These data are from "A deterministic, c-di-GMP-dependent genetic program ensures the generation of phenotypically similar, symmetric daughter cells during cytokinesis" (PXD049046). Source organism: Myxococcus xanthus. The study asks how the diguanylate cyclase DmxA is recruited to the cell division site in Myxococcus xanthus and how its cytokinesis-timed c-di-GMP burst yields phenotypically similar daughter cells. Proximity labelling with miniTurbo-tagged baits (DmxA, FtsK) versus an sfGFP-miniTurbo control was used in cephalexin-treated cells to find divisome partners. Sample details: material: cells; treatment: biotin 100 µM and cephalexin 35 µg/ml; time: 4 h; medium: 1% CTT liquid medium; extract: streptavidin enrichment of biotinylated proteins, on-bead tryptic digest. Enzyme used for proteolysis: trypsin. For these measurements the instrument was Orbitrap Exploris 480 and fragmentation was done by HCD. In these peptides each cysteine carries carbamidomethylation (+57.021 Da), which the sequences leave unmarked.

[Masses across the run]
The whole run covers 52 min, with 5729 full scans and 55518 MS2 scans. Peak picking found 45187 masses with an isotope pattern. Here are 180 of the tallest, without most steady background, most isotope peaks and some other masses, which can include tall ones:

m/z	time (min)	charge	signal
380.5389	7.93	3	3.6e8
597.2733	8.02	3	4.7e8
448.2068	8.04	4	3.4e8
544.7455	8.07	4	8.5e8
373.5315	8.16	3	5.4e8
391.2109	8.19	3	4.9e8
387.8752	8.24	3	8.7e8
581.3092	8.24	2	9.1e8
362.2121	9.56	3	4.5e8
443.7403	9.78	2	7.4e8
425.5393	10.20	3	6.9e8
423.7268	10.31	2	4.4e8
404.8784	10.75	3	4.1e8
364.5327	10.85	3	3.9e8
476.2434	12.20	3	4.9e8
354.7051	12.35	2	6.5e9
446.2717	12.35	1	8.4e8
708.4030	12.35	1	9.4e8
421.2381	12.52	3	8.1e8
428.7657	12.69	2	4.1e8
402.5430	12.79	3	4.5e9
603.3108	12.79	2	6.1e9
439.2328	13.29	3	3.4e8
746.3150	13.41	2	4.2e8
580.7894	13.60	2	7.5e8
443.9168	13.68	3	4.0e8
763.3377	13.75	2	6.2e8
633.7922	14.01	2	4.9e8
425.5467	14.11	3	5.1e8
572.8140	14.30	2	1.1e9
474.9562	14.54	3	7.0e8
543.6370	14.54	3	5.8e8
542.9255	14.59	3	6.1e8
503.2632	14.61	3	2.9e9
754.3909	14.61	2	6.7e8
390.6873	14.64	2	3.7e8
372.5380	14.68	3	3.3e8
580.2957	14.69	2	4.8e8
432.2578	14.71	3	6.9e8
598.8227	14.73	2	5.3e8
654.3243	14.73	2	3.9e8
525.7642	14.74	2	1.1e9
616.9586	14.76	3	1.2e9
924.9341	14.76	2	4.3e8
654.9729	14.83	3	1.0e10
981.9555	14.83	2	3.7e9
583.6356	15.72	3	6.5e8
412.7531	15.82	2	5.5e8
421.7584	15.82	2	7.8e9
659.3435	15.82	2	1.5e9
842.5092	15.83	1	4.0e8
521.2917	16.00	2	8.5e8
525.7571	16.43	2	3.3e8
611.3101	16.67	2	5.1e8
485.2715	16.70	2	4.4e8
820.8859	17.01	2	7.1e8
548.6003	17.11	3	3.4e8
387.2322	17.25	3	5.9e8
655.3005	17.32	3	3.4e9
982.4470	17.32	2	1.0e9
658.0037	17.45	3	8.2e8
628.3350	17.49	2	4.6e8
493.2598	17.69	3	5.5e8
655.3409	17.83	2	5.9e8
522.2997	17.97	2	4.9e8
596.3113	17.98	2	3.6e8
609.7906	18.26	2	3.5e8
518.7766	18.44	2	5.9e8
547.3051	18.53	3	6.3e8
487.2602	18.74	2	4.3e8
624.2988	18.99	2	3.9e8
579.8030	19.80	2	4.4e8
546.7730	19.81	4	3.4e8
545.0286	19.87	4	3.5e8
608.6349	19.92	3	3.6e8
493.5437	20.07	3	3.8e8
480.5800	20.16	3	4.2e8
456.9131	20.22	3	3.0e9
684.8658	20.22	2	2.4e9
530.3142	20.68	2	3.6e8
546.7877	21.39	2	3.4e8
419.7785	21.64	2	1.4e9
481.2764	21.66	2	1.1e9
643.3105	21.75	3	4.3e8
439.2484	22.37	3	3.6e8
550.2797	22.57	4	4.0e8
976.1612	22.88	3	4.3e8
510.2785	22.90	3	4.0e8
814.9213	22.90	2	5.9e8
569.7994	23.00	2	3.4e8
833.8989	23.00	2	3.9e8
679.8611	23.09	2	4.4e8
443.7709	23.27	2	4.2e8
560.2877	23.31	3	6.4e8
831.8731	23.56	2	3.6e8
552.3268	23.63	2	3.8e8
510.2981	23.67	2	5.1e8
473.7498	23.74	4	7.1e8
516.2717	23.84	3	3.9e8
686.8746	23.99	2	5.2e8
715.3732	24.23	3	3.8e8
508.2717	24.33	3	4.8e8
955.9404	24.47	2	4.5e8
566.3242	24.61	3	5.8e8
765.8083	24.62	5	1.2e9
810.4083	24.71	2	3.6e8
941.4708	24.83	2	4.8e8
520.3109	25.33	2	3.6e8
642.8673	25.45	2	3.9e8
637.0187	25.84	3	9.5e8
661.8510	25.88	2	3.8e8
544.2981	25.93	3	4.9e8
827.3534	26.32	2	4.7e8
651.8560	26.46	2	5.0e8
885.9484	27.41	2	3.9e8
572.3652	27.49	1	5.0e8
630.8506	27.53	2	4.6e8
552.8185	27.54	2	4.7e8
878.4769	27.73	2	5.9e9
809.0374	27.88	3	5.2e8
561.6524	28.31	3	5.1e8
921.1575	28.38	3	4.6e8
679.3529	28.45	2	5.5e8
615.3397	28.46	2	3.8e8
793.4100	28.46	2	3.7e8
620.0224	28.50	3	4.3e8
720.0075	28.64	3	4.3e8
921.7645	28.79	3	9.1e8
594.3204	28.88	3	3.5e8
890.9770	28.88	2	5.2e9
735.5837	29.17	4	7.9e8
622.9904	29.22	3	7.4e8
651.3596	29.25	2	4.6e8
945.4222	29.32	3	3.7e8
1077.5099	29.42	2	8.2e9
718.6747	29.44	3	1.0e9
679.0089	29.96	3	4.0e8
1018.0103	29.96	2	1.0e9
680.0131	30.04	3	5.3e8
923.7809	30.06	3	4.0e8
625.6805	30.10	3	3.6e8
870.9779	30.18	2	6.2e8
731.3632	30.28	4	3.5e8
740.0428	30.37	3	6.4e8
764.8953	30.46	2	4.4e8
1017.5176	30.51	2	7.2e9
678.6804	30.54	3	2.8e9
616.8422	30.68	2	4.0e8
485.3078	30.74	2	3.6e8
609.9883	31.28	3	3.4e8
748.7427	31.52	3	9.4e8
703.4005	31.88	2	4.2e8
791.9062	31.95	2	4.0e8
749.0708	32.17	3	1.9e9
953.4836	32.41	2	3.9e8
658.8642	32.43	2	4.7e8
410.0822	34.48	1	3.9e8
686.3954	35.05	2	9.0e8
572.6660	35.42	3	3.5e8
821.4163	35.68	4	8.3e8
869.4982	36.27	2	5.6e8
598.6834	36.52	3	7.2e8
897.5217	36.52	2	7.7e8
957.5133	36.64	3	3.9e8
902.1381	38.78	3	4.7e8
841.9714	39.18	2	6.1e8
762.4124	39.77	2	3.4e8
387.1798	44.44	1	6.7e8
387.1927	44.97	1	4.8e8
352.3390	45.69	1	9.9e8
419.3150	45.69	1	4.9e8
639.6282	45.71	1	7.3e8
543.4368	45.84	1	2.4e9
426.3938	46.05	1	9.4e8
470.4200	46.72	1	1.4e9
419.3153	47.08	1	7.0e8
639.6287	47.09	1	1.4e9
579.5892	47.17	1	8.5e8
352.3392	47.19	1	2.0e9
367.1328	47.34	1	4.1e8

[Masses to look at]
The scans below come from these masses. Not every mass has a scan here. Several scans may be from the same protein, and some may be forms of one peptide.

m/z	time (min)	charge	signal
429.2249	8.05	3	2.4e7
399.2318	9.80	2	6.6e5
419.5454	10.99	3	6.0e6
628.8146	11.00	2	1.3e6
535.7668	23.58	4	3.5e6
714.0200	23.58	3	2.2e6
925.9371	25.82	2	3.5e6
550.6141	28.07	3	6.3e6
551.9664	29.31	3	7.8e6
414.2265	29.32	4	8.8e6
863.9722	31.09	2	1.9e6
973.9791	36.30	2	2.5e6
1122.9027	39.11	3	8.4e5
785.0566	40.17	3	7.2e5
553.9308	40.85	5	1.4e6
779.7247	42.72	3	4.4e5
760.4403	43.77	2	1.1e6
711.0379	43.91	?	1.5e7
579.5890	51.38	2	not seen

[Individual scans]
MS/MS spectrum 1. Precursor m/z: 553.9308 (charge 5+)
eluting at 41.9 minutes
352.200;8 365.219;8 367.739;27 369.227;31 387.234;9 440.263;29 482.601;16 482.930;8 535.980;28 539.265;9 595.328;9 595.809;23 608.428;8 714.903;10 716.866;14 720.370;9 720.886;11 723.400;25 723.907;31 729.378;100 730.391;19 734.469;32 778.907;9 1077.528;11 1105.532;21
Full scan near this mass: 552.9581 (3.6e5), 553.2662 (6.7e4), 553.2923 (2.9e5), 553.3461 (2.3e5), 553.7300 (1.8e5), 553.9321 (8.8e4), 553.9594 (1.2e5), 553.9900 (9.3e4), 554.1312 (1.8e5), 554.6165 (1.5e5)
Best match: unknown

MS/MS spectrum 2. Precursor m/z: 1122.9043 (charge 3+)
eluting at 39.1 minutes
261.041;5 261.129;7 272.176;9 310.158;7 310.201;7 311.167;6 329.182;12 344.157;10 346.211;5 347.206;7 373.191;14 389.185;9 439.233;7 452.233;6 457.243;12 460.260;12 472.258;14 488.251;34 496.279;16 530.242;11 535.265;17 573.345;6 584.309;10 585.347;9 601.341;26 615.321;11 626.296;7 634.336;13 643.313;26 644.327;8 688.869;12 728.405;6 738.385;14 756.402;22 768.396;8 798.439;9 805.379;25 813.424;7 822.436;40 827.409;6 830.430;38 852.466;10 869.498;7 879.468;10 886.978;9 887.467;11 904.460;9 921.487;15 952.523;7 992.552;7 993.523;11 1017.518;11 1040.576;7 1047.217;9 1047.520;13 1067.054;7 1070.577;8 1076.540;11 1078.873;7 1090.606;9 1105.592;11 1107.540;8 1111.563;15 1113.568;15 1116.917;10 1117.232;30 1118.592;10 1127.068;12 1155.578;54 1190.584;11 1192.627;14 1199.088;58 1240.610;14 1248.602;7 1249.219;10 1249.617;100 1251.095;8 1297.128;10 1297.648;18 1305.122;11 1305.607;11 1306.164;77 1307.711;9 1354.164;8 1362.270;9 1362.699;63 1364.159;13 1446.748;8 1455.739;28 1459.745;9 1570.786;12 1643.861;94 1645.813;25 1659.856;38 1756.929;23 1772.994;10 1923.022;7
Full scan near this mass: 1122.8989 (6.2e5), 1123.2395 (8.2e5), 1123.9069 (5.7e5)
Best match: unknown

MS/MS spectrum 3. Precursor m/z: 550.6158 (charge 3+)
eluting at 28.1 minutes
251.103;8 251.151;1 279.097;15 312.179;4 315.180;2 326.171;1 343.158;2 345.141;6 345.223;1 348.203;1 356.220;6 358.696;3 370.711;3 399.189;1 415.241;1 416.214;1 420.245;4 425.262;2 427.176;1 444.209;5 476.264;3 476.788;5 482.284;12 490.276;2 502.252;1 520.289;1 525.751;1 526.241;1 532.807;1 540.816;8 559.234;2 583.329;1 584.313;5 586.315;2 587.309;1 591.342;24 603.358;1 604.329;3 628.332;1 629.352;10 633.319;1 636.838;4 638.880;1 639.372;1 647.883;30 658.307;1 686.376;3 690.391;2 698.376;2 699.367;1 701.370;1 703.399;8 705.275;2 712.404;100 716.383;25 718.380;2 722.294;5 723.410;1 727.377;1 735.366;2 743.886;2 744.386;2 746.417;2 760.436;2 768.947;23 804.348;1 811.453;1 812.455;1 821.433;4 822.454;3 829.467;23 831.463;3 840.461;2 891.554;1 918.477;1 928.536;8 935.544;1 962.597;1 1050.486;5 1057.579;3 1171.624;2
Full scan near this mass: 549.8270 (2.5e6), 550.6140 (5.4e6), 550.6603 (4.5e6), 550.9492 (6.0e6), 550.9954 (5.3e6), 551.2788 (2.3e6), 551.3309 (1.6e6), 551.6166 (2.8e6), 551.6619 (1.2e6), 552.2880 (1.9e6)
Best match: YDVTNEVLSFGIHR
Confidence in the match: 99%
Peak labels:
* 716.383 = y6
* 829.467 = y7
* 279.097 = b2
* 482.284 = y4
* 629.352 = y5
* 928.536 = y8
* 251.103 = a2
* 345.141 = internal TNE
* 444.209 = internal VTNE
* 722.294 = b6
* 312.179 = y2
* 636.838 = y11(2+)
* 686.376 = y12(2+)
* 358.696 = y6(2+)
* 1057.579 = y9
* 735.366 = y13-17(2+)
* 315.180 = y5(2+)
* 586.315 = y10(2+)
* 744.386 = y13(2+) isotope
* 425.262 = y3
* 743.886 = y13(2+)
* 1171.624 = y10
* 705.275 = b6-17
* 698.376 = y6-18
* 415.241 = y7(2+)
* 804.348 = b7-17
* 520.289 = y9-18(2+)
* 812.455 = y7-18 isotope
* 811.453 = y7-18

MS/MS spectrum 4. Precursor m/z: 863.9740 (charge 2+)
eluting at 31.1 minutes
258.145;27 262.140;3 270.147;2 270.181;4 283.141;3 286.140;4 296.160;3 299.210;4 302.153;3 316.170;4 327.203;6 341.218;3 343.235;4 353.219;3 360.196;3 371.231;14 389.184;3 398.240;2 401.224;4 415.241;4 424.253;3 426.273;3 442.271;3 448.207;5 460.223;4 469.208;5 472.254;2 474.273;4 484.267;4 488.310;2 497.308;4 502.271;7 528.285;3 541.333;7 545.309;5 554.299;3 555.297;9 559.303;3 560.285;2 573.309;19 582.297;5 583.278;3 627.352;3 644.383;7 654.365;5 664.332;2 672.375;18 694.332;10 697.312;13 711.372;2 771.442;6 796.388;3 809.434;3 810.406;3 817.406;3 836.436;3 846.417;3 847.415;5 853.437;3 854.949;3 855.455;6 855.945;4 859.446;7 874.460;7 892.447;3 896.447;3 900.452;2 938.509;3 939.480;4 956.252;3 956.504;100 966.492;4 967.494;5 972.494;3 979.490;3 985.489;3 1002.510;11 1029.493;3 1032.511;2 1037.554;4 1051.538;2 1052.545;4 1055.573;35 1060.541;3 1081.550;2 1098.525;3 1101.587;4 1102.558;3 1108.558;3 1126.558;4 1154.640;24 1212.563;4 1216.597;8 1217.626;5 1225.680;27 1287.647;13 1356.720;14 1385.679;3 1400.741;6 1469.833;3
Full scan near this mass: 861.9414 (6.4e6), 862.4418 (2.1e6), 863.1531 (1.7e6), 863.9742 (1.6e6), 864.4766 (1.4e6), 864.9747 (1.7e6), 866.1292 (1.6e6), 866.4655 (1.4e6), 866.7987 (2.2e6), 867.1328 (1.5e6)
Best match: TGVLMAVVPGNAELDLK
Confidence in the match: 99%
Peak labels:
* 956.504 = y9
* 1055.573 = y10
* 258.145 = b3
* 1225.680 = y12
* 1154.640 = y11
* 573.309 = b6
* 672.375 = b7
* 1356.720 = y13
* 371.231 = b4
* 555.297 = b6-18
* 644.383 = a7
* 502.271 = b5
* 859.446 = y8
* 855.455 = precursor-17(2+)
* 771.442 = b8
* 545.309 = a6
* 654.365 = b7-18
* 469.208 = internal PGNAE
* 401.224 = internal GVLM
* 270.181 = internal GVL
* 1037.554 = y10-18
* 343.235 = a4
* 316.170 = internal LMA
* 939.480 = y9-17
* 474.273 = a5
* 302.153 = internal MAV
* 353.219 = b4-18
* 528.285 = y10(2+)
* 488.310 = y4

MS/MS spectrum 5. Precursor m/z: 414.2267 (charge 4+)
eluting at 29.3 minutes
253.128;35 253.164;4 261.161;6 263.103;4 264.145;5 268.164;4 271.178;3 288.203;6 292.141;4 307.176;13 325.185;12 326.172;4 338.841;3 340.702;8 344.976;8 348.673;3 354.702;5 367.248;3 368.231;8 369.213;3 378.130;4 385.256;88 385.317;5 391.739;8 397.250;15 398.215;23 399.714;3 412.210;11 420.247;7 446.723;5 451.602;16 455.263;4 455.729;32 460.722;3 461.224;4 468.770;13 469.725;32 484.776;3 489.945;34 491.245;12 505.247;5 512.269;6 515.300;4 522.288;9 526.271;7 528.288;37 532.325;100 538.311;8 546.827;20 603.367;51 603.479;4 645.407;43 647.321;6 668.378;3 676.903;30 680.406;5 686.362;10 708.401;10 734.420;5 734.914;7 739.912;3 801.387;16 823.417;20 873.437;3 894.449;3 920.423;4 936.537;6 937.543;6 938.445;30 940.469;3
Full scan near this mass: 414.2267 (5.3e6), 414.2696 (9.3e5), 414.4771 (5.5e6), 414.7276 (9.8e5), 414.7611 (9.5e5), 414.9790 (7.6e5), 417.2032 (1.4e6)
Best match: ADDFLRPGHIFPLR
Confidence in the match: 99%
Peak labels:
* 532.325 = y4
* 385.256 = y3
* 603.367 = y10(2+)
* 645.407 = y5
* 528.288 = y13(3+)
* 489.945 = y12(3+)
* 676.903 = y11(2+)
* 546.827 = y9(2+)
* 451.602 = y11(3+)
* 468.770 = y8(2+)
* 391.739 = y6(2+)
* 368.231 = y3-17
* 538.311 = y9-17(2+)
* 420.247 = y7(2+)
* 937.543 = y8 isotope
* 288.203 = y2
* 261.161 = internal FL
* 936.537 = y8
* 734.420 = y12(2+)
* 505.247 = b9(2+)
* 378.130 = internal DDF
* 515.300 = y4-17
* 292.141 = internal PGH
* 263.103 = internal DF
* 271.178 = y2-17
* 367.248 = y3-18

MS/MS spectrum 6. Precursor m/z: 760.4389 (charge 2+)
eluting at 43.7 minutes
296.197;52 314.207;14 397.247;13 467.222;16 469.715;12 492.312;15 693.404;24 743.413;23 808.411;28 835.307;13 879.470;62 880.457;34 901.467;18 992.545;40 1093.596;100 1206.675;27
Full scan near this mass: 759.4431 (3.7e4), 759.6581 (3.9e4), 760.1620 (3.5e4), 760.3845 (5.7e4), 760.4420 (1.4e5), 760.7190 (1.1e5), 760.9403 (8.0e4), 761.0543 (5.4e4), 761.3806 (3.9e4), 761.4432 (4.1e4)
Best match: LSLITIADLIEYR
Confidence in the match: 99%
Peak labels:
* 1093.596 = y9
* 879.470 = y7
* 296.197 = b3-18
* 992.545 = y8
* 808.411 = y6
* 1206.675 = y10
* 693.404 = y5
* 467.222 = y3
* 314.207 = b3

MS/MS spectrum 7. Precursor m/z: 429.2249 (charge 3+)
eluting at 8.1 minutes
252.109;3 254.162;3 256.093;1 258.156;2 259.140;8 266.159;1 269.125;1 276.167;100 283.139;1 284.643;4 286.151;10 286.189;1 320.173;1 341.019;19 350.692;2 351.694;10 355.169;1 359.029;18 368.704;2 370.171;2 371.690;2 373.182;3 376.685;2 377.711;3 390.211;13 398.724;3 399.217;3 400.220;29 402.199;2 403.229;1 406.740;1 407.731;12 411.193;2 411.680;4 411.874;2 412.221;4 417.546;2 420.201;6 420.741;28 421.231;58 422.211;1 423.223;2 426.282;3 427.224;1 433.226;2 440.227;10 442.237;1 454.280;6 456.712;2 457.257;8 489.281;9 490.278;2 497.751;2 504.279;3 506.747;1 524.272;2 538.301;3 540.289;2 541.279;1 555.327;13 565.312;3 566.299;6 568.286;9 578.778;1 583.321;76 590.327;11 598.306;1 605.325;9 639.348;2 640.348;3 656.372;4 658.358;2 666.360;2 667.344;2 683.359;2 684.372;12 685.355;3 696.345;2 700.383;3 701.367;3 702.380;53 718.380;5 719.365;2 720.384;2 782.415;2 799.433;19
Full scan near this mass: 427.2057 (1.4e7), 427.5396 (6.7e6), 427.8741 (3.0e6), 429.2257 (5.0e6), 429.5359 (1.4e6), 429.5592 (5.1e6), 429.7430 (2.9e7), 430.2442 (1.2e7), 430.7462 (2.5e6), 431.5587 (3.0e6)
Best match: REPGQQTVNTR
Confidence in the match: 99%
Peak labels:
* 276.167 = y2
* 390.211 = y3
* 590.327 = y5
* 286.151 = b2
* 440.227 = b4
* 489.281 = y4
* 568.286 = b5
* 259.140 = y2-17
* 718.380 = y6
* 284.643 = b5(2+)
* 701.367 = y6-17
* 373.182 = y3-17
* 700.383 = y6-18
* 350.692 = y6-18(2+)
* 540.289 = a5
* 696.345 = b6
* 423.223 = precursor-18(3+)
* 258.156 = a2
* 422.211 = b4-18
* 269.125 = b2-17
* 283.139 = internal PGQ
Probable second peptide in the scan: RPTVETR/2 at m/z 429.74, with b2 254.162, b4 454.280, y4 504.279, b5 583.321, y5 605.325, b6 684.372, y6 702.380

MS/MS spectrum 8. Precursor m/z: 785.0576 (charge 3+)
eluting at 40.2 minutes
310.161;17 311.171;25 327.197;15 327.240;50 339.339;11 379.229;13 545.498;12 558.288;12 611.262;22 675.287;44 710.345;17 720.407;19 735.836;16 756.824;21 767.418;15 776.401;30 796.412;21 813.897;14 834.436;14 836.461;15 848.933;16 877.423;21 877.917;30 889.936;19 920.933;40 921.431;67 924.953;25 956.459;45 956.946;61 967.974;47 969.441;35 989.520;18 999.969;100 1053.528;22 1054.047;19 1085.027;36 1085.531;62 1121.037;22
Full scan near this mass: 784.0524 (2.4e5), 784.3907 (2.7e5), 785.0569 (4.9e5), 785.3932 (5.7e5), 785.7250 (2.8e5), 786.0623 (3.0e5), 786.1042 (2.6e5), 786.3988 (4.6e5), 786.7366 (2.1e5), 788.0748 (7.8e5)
Best match: LAGLSASGILCELVKDDGTM[Oxidation]MR
Confidence in the match: 45%
Other contenders: LAGLSASGILCELVKDDGTMM[Oxidation]R (confidence 45%)
These differ only in where the modification sits.
Peak labels (first sequence):
* 999.969 = y18(2+)
* 921.431 = y16(2+) isotope
* 1085.531 = y20(2+) isotope
* 967.974 = y18-64(2+)
* 956.459 = y17(2+)
* 920.933 = y16(2+)
* 1085.027 = y20(2+)
* 611.262 = y5
* 877.423 = y15(2+)
* 735.836 = y12(2+)

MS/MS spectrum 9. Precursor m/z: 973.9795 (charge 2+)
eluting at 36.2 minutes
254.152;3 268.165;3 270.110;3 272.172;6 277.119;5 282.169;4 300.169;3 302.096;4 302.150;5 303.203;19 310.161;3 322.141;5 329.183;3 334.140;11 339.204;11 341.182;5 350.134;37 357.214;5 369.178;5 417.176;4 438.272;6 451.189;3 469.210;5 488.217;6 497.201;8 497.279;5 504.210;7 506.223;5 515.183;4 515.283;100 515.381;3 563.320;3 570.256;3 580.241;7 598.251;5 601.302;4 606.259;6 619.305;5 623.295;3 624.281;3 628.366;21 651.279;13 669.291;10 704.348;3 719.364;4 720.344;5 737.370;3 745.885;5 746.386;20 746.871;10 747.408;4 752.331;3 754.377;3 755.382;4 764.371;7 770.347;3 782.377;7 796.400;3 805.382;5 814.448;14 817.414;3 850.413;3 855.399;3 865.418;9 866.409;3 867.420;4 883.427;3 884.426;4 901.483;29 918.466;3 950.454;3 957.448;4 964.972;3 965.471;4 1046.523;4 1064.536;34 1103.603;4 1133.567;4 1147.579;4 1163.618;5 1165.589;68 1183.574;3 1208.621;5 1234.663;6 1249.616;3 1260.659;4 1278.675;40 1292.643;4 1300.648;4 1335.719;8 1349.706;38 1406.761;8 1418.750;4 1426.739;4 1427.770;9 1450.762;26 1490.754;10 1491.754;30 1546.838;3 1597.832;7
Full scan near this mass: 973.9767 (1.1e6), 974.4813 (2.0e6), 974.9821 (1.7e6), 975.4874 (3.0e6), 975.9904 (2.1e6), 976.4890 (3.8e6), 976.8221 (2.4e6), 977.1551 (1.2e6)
Best match: YGEFTALTYSWLPDGVK
Confidence in the match: 99%
Peak labels:
* 515.283 = y5
* 1165.589 = y10
* 1278.675 = y11
* 1349.706 = y12
* 350.134 = b3
* 1064.536 = y9
* 901.483 = y8
* 1450.762 = y13
* 628.366 = y6
* 303.203 = y3
* 814.448 = y7
* 651.279 = b6-18
* 334.140 = internal GEF
* 669.291 = b6
* 865.418 = b8-18
* 497.201 = b4
* 580.241 = b5-18
* 764.371 = b7-18
* 1597.832 = y14
* 782.377 = b7
* 369.178 = internal PDGV
* 598.251 = b5
* 469.210 = a4
* 497.279 = y5-18
* 322.141 = a3
* 277.119 = internal EF
* 1147.579 = y10-18
* 965.471 = precursor-17(2+)
* 1046.523 = y9-18
* 1260.659 = y11-18
* 270.110 = internal PDG
* 964.972 = precursor-18(2+)
* 570.256 = a5
* 754.377 = a7
* 883.427 = b8
* 300.169 = internal WL

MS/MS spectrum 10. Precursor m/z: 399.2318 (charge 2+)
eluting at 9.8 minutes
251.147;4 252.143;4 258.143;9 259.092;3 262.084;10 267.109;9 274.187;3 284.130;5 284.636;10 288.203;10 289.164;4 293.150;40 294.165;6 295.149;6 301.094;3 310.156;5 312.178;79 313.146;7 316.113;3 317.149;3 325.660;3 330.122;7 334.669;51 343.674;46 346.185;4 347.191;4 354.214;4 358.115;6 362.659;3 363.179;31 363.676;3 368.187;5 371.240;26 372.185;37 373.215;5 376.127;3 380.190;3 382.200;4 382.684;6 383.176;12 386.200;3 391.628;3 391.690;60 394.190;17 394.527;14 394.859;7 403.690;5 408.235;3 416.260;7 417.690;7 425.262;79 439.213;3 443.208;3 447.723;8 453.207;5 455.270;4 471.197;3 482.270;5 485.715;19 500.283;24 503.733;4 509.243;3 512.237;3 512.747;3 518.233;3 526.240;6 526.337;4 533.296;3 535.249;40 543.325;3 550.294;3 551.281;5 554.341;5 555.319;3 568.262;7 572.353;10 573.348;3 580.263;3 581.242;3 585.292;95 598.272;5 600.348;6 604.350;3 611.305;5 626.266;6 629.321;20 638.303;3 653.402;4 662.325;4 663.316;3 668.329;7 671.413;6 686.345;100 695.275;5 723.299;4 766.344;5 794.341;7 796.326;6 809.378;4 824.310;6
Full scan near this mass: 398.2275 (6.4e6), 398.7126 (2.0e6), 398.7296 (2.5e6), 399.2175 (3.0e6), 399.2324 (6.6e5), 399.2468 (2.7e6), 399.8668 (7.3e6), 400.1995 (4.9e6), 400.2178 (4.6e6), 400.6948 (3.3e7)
Best match: unidentified

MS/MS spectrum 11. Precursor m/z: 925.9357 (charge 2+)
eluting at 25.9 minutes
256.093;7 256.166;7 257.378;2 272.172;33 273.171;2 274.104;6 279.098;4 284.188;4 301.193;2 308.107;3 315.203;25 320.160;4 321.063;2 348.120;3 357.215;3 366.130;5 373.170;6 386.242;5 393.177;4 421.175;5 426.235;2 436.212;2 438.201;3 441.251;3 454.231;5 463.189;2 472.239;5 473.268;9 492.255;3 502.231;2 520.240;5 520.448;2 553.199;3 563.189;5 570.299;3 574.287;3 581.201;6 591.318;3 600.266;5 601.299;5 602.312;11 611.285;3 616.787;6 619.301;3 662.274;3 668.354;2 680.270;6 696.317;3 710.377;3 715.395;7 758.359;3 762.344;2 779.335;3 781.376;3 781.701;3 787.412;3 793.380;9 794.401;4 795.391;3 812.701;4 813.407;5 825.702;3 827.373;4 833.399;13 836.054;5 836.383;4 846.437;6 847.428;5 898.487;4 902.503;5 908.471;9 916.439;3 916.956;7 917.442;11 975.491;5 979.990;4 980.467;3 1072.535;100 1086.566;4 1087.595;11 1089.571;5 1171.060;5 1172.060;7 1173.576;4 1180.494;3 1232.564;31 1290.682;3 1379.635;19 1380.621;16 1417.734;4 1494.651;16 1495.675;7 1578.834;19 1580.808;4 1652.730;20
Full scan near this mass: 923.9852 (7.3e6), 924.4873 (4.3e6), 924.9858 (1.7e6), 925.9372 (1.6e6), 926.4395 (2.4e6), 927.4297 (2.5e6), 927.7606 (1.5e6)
Best match: VVGTDFCPEMLESAPAK
Confidence in the match: 99%
Peak labels:
* 1072.535 = y10
* 1232.564 = y11
* 315.203 = y3
* 1652.730 = y15
* 1379.635 = y12
* 1494.651 = y13
* 602.312 = y6
* 473.268 = y5
* 256.166 = b3
* 256.093 = internal GTD-18
* 715.395 = y7
* 846.437 = y8
* 274.104 = internal GTD
* 373.170 = internal VGTD
* 616.787 = y11(2+)
* 472.239 = b5
* 975.491 = y9
* 386.242 = y4
* 454.231 = b5-18
* 421.175 = internal GTDF
* 601.299 = b6-18
* 600.266 = internal PEMLE
* 619.301 = b6
* 308.107 = internal FC
* 779.335 = b7
* 357.215 = b4

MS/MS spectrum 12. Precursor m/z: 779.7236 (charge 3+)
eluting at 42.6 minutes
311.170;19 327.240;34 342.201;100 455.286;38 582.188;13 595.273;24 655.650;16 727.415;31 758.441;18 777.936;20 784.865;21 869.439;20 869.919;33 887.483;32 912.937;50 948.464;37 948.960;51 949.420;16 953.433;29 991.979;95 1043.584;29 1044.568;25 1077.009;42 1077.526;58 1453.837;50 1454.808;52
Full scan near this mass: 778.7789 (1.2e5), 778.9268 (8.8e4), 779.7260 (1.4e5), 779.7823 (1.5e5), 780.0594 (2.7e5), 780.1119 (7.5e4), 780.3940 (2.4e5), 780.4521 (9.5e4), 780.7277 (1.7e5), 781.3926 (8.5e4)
Best match: LAGLSASGILCELVKDDGTMMR
Confidence in the match: 90%
Peak labels:
* 991.979 = y18(2+)
* 948.960 = y17(2+) isotope
* 912.937 = y16(2+)
* 1077.009 = y20(2+)
* 948.464 = y17(2+)
* 1043.584 = b11
* 953.433 = y8
* 595.273 = y5
* 869.439 = y15(2+)

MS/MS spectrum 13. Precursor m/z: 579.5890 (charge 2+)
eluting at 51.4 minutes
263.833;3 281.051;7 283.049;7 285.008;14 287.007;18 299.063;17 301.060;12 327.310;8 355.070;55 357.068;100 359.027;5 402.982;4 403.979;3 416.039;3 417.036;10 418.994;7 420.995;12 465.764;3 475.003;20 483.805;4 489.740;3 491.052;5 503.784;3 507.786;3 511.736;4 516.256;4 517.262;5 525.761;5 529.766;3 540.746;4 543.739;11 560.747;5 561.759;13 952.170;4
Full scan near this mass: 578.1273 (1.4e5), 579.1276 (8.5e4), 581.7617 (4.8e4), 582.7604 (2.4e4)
Best match: no peptide assigned

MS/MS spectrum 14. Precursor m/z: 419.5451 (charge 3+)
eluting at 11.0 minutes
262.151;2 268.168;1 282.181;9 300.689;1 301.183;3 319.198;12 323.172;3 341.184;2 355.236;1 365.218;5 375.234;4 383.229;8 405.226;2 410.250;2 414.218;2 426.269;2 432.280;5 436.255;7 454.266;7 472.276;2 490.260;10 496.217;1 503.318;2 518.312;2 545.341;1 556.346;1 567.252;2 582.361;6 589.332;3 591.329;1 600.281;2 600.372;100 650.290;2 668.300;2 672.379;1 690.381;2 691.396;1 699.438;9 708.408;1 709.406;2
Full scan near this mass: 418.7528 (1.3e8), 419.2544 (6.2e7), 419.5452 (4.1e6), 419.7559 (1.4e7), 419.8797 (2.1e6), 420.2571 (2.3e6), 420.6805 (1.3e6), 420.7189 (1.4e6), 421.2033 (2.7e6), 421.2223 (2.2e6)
Best match: AGHTEATVDLSR
Confidence in the match: 90%
Peak labels:
* 490.260 = y4
* 375.234 = y3
* 589.332 = y5
* 650.290 = b7-18
* 567.252 = b6
* 668.300 = b7
* 262.151 = y2
* 690.381 = y6
* 496.217 = b5
* 672.379 = y6-18
Probable second peptide in the scan: HVPALTAK/2 at m/z 418.75, with y3 319.198, b4 405.226, y4 432.280, y5 503.318, b5 518.312, y6 600.372, y7 699.438

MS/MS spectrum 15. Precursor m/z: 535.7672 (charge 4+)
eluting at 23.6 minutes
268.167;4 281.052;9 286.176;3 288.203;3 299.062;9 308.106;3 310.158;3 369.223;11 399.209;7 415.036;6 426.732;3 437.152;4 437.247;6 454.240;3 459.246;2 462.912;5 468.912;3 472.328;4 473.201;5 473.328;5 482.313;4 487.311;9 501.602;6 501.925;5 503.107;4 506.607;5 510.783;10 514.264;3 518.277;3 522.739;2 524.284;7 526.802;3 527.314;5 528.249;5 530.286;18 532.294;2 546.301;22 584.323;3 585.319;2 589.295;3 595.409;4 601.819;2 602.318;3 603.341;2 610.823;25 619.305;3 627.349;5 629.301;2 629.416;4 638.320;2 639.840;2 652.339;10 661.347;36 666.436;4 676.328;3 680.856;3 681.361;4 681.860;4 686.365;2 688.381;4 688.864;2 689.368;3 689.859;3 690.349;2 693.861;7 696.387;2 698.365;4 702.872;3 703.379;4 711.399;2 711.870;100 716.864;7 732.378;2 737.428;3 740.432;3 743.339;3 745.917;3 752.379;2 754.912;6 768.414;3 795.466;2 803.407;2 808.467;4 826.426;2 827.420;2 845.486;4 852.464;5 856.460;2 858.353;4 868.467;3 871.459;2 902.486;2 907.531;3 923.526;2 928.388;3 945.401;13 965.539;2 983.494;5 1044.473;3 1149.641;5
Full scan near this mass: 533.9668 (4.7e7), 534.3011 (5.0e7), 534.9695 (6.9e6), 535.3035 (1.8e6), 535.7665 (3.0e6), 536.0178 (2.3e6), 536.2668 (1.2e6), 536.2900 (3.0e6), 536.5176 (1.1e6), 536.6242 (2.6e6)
Best match: LDELRLPQMVSDNTESHR
Confidence in the match: 90%
Peak labels:
* 945.401 = y8
* 399.209 = y3
* 528.249 = y4
* 627.349 = b5
* 473.201 = y8(2+)
* 858.353 = y7
* 743.339 = y6
* 928.388 = y8-17
* 740.432 = b6
* 1044.473 = y9
* 676.328 = y17(3+)
* 522.739 = y9(2+)
* 629.301 = y5
* 690.349 = b12-18(2+)
* 965.539 = b8

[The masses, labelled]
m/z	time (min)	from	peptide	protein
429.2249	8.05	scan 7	REPGQQTVNTR	ribBA
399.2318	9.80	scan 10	unlabelled	-
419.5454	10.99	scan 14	AGHTEATVDLSR	ribBA
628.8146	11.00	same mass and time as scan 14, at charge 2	AGHTEATVDLSR	ribBA
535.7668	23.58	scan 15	LDELRLPQMVSDNTESHR	ribBA
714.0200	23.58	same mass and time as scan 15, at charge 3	LDELRLPQMVSDNTESHR	ribBA
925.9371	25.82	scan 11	VVGTDFCPEMLESAPAK	menG
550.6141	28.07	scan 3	YDVTNEVLSFGIHR	menG
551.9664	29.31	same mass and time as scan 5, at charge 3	ADDFLRPGHIFPLR	ribBA
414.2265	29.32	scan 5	ADDFLRPGHIFPLR	ribBA
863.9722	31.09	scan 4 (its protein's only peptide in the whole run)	TGVLMAVVPGNAELDLK	ybaK (rests on one peptide)
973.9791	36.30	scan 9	YGEFTALTYSWLPDGVK	ribBA
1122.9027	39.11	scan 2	unlabelled	-
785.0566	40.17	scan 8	LAGLSASGILCELVKDDGTM[Oxidation]MR (site uncertain)	ribBA
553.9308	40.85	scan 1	unlabelled	-
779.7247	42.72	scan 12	LAGLSASGILCELVKDDGTMMR	ribBA
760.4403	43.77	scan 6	LSLITIADLIEYR	ribBA
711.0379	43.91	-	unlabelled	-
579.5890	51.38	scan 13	unlabelled	-

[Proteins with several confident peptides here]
- Scans 3 and 11: 2 peptides of Demethylmenaquinone methyltransferase (menG, A0AAE6KSW2). These scans cover residues 16-29 and 71-87 of its 229 residues.
- Scans 5, 6, 7, 8, 9, 12, 14 and 15: 7 peptides of 3,4-dihydroxy-2-butanone 4-phosphate synthase (ribBA, Q1D6W6). These scans cover residues 69-86, 122-135, 145-178, 191-203 and 212-239 of its 373 residues.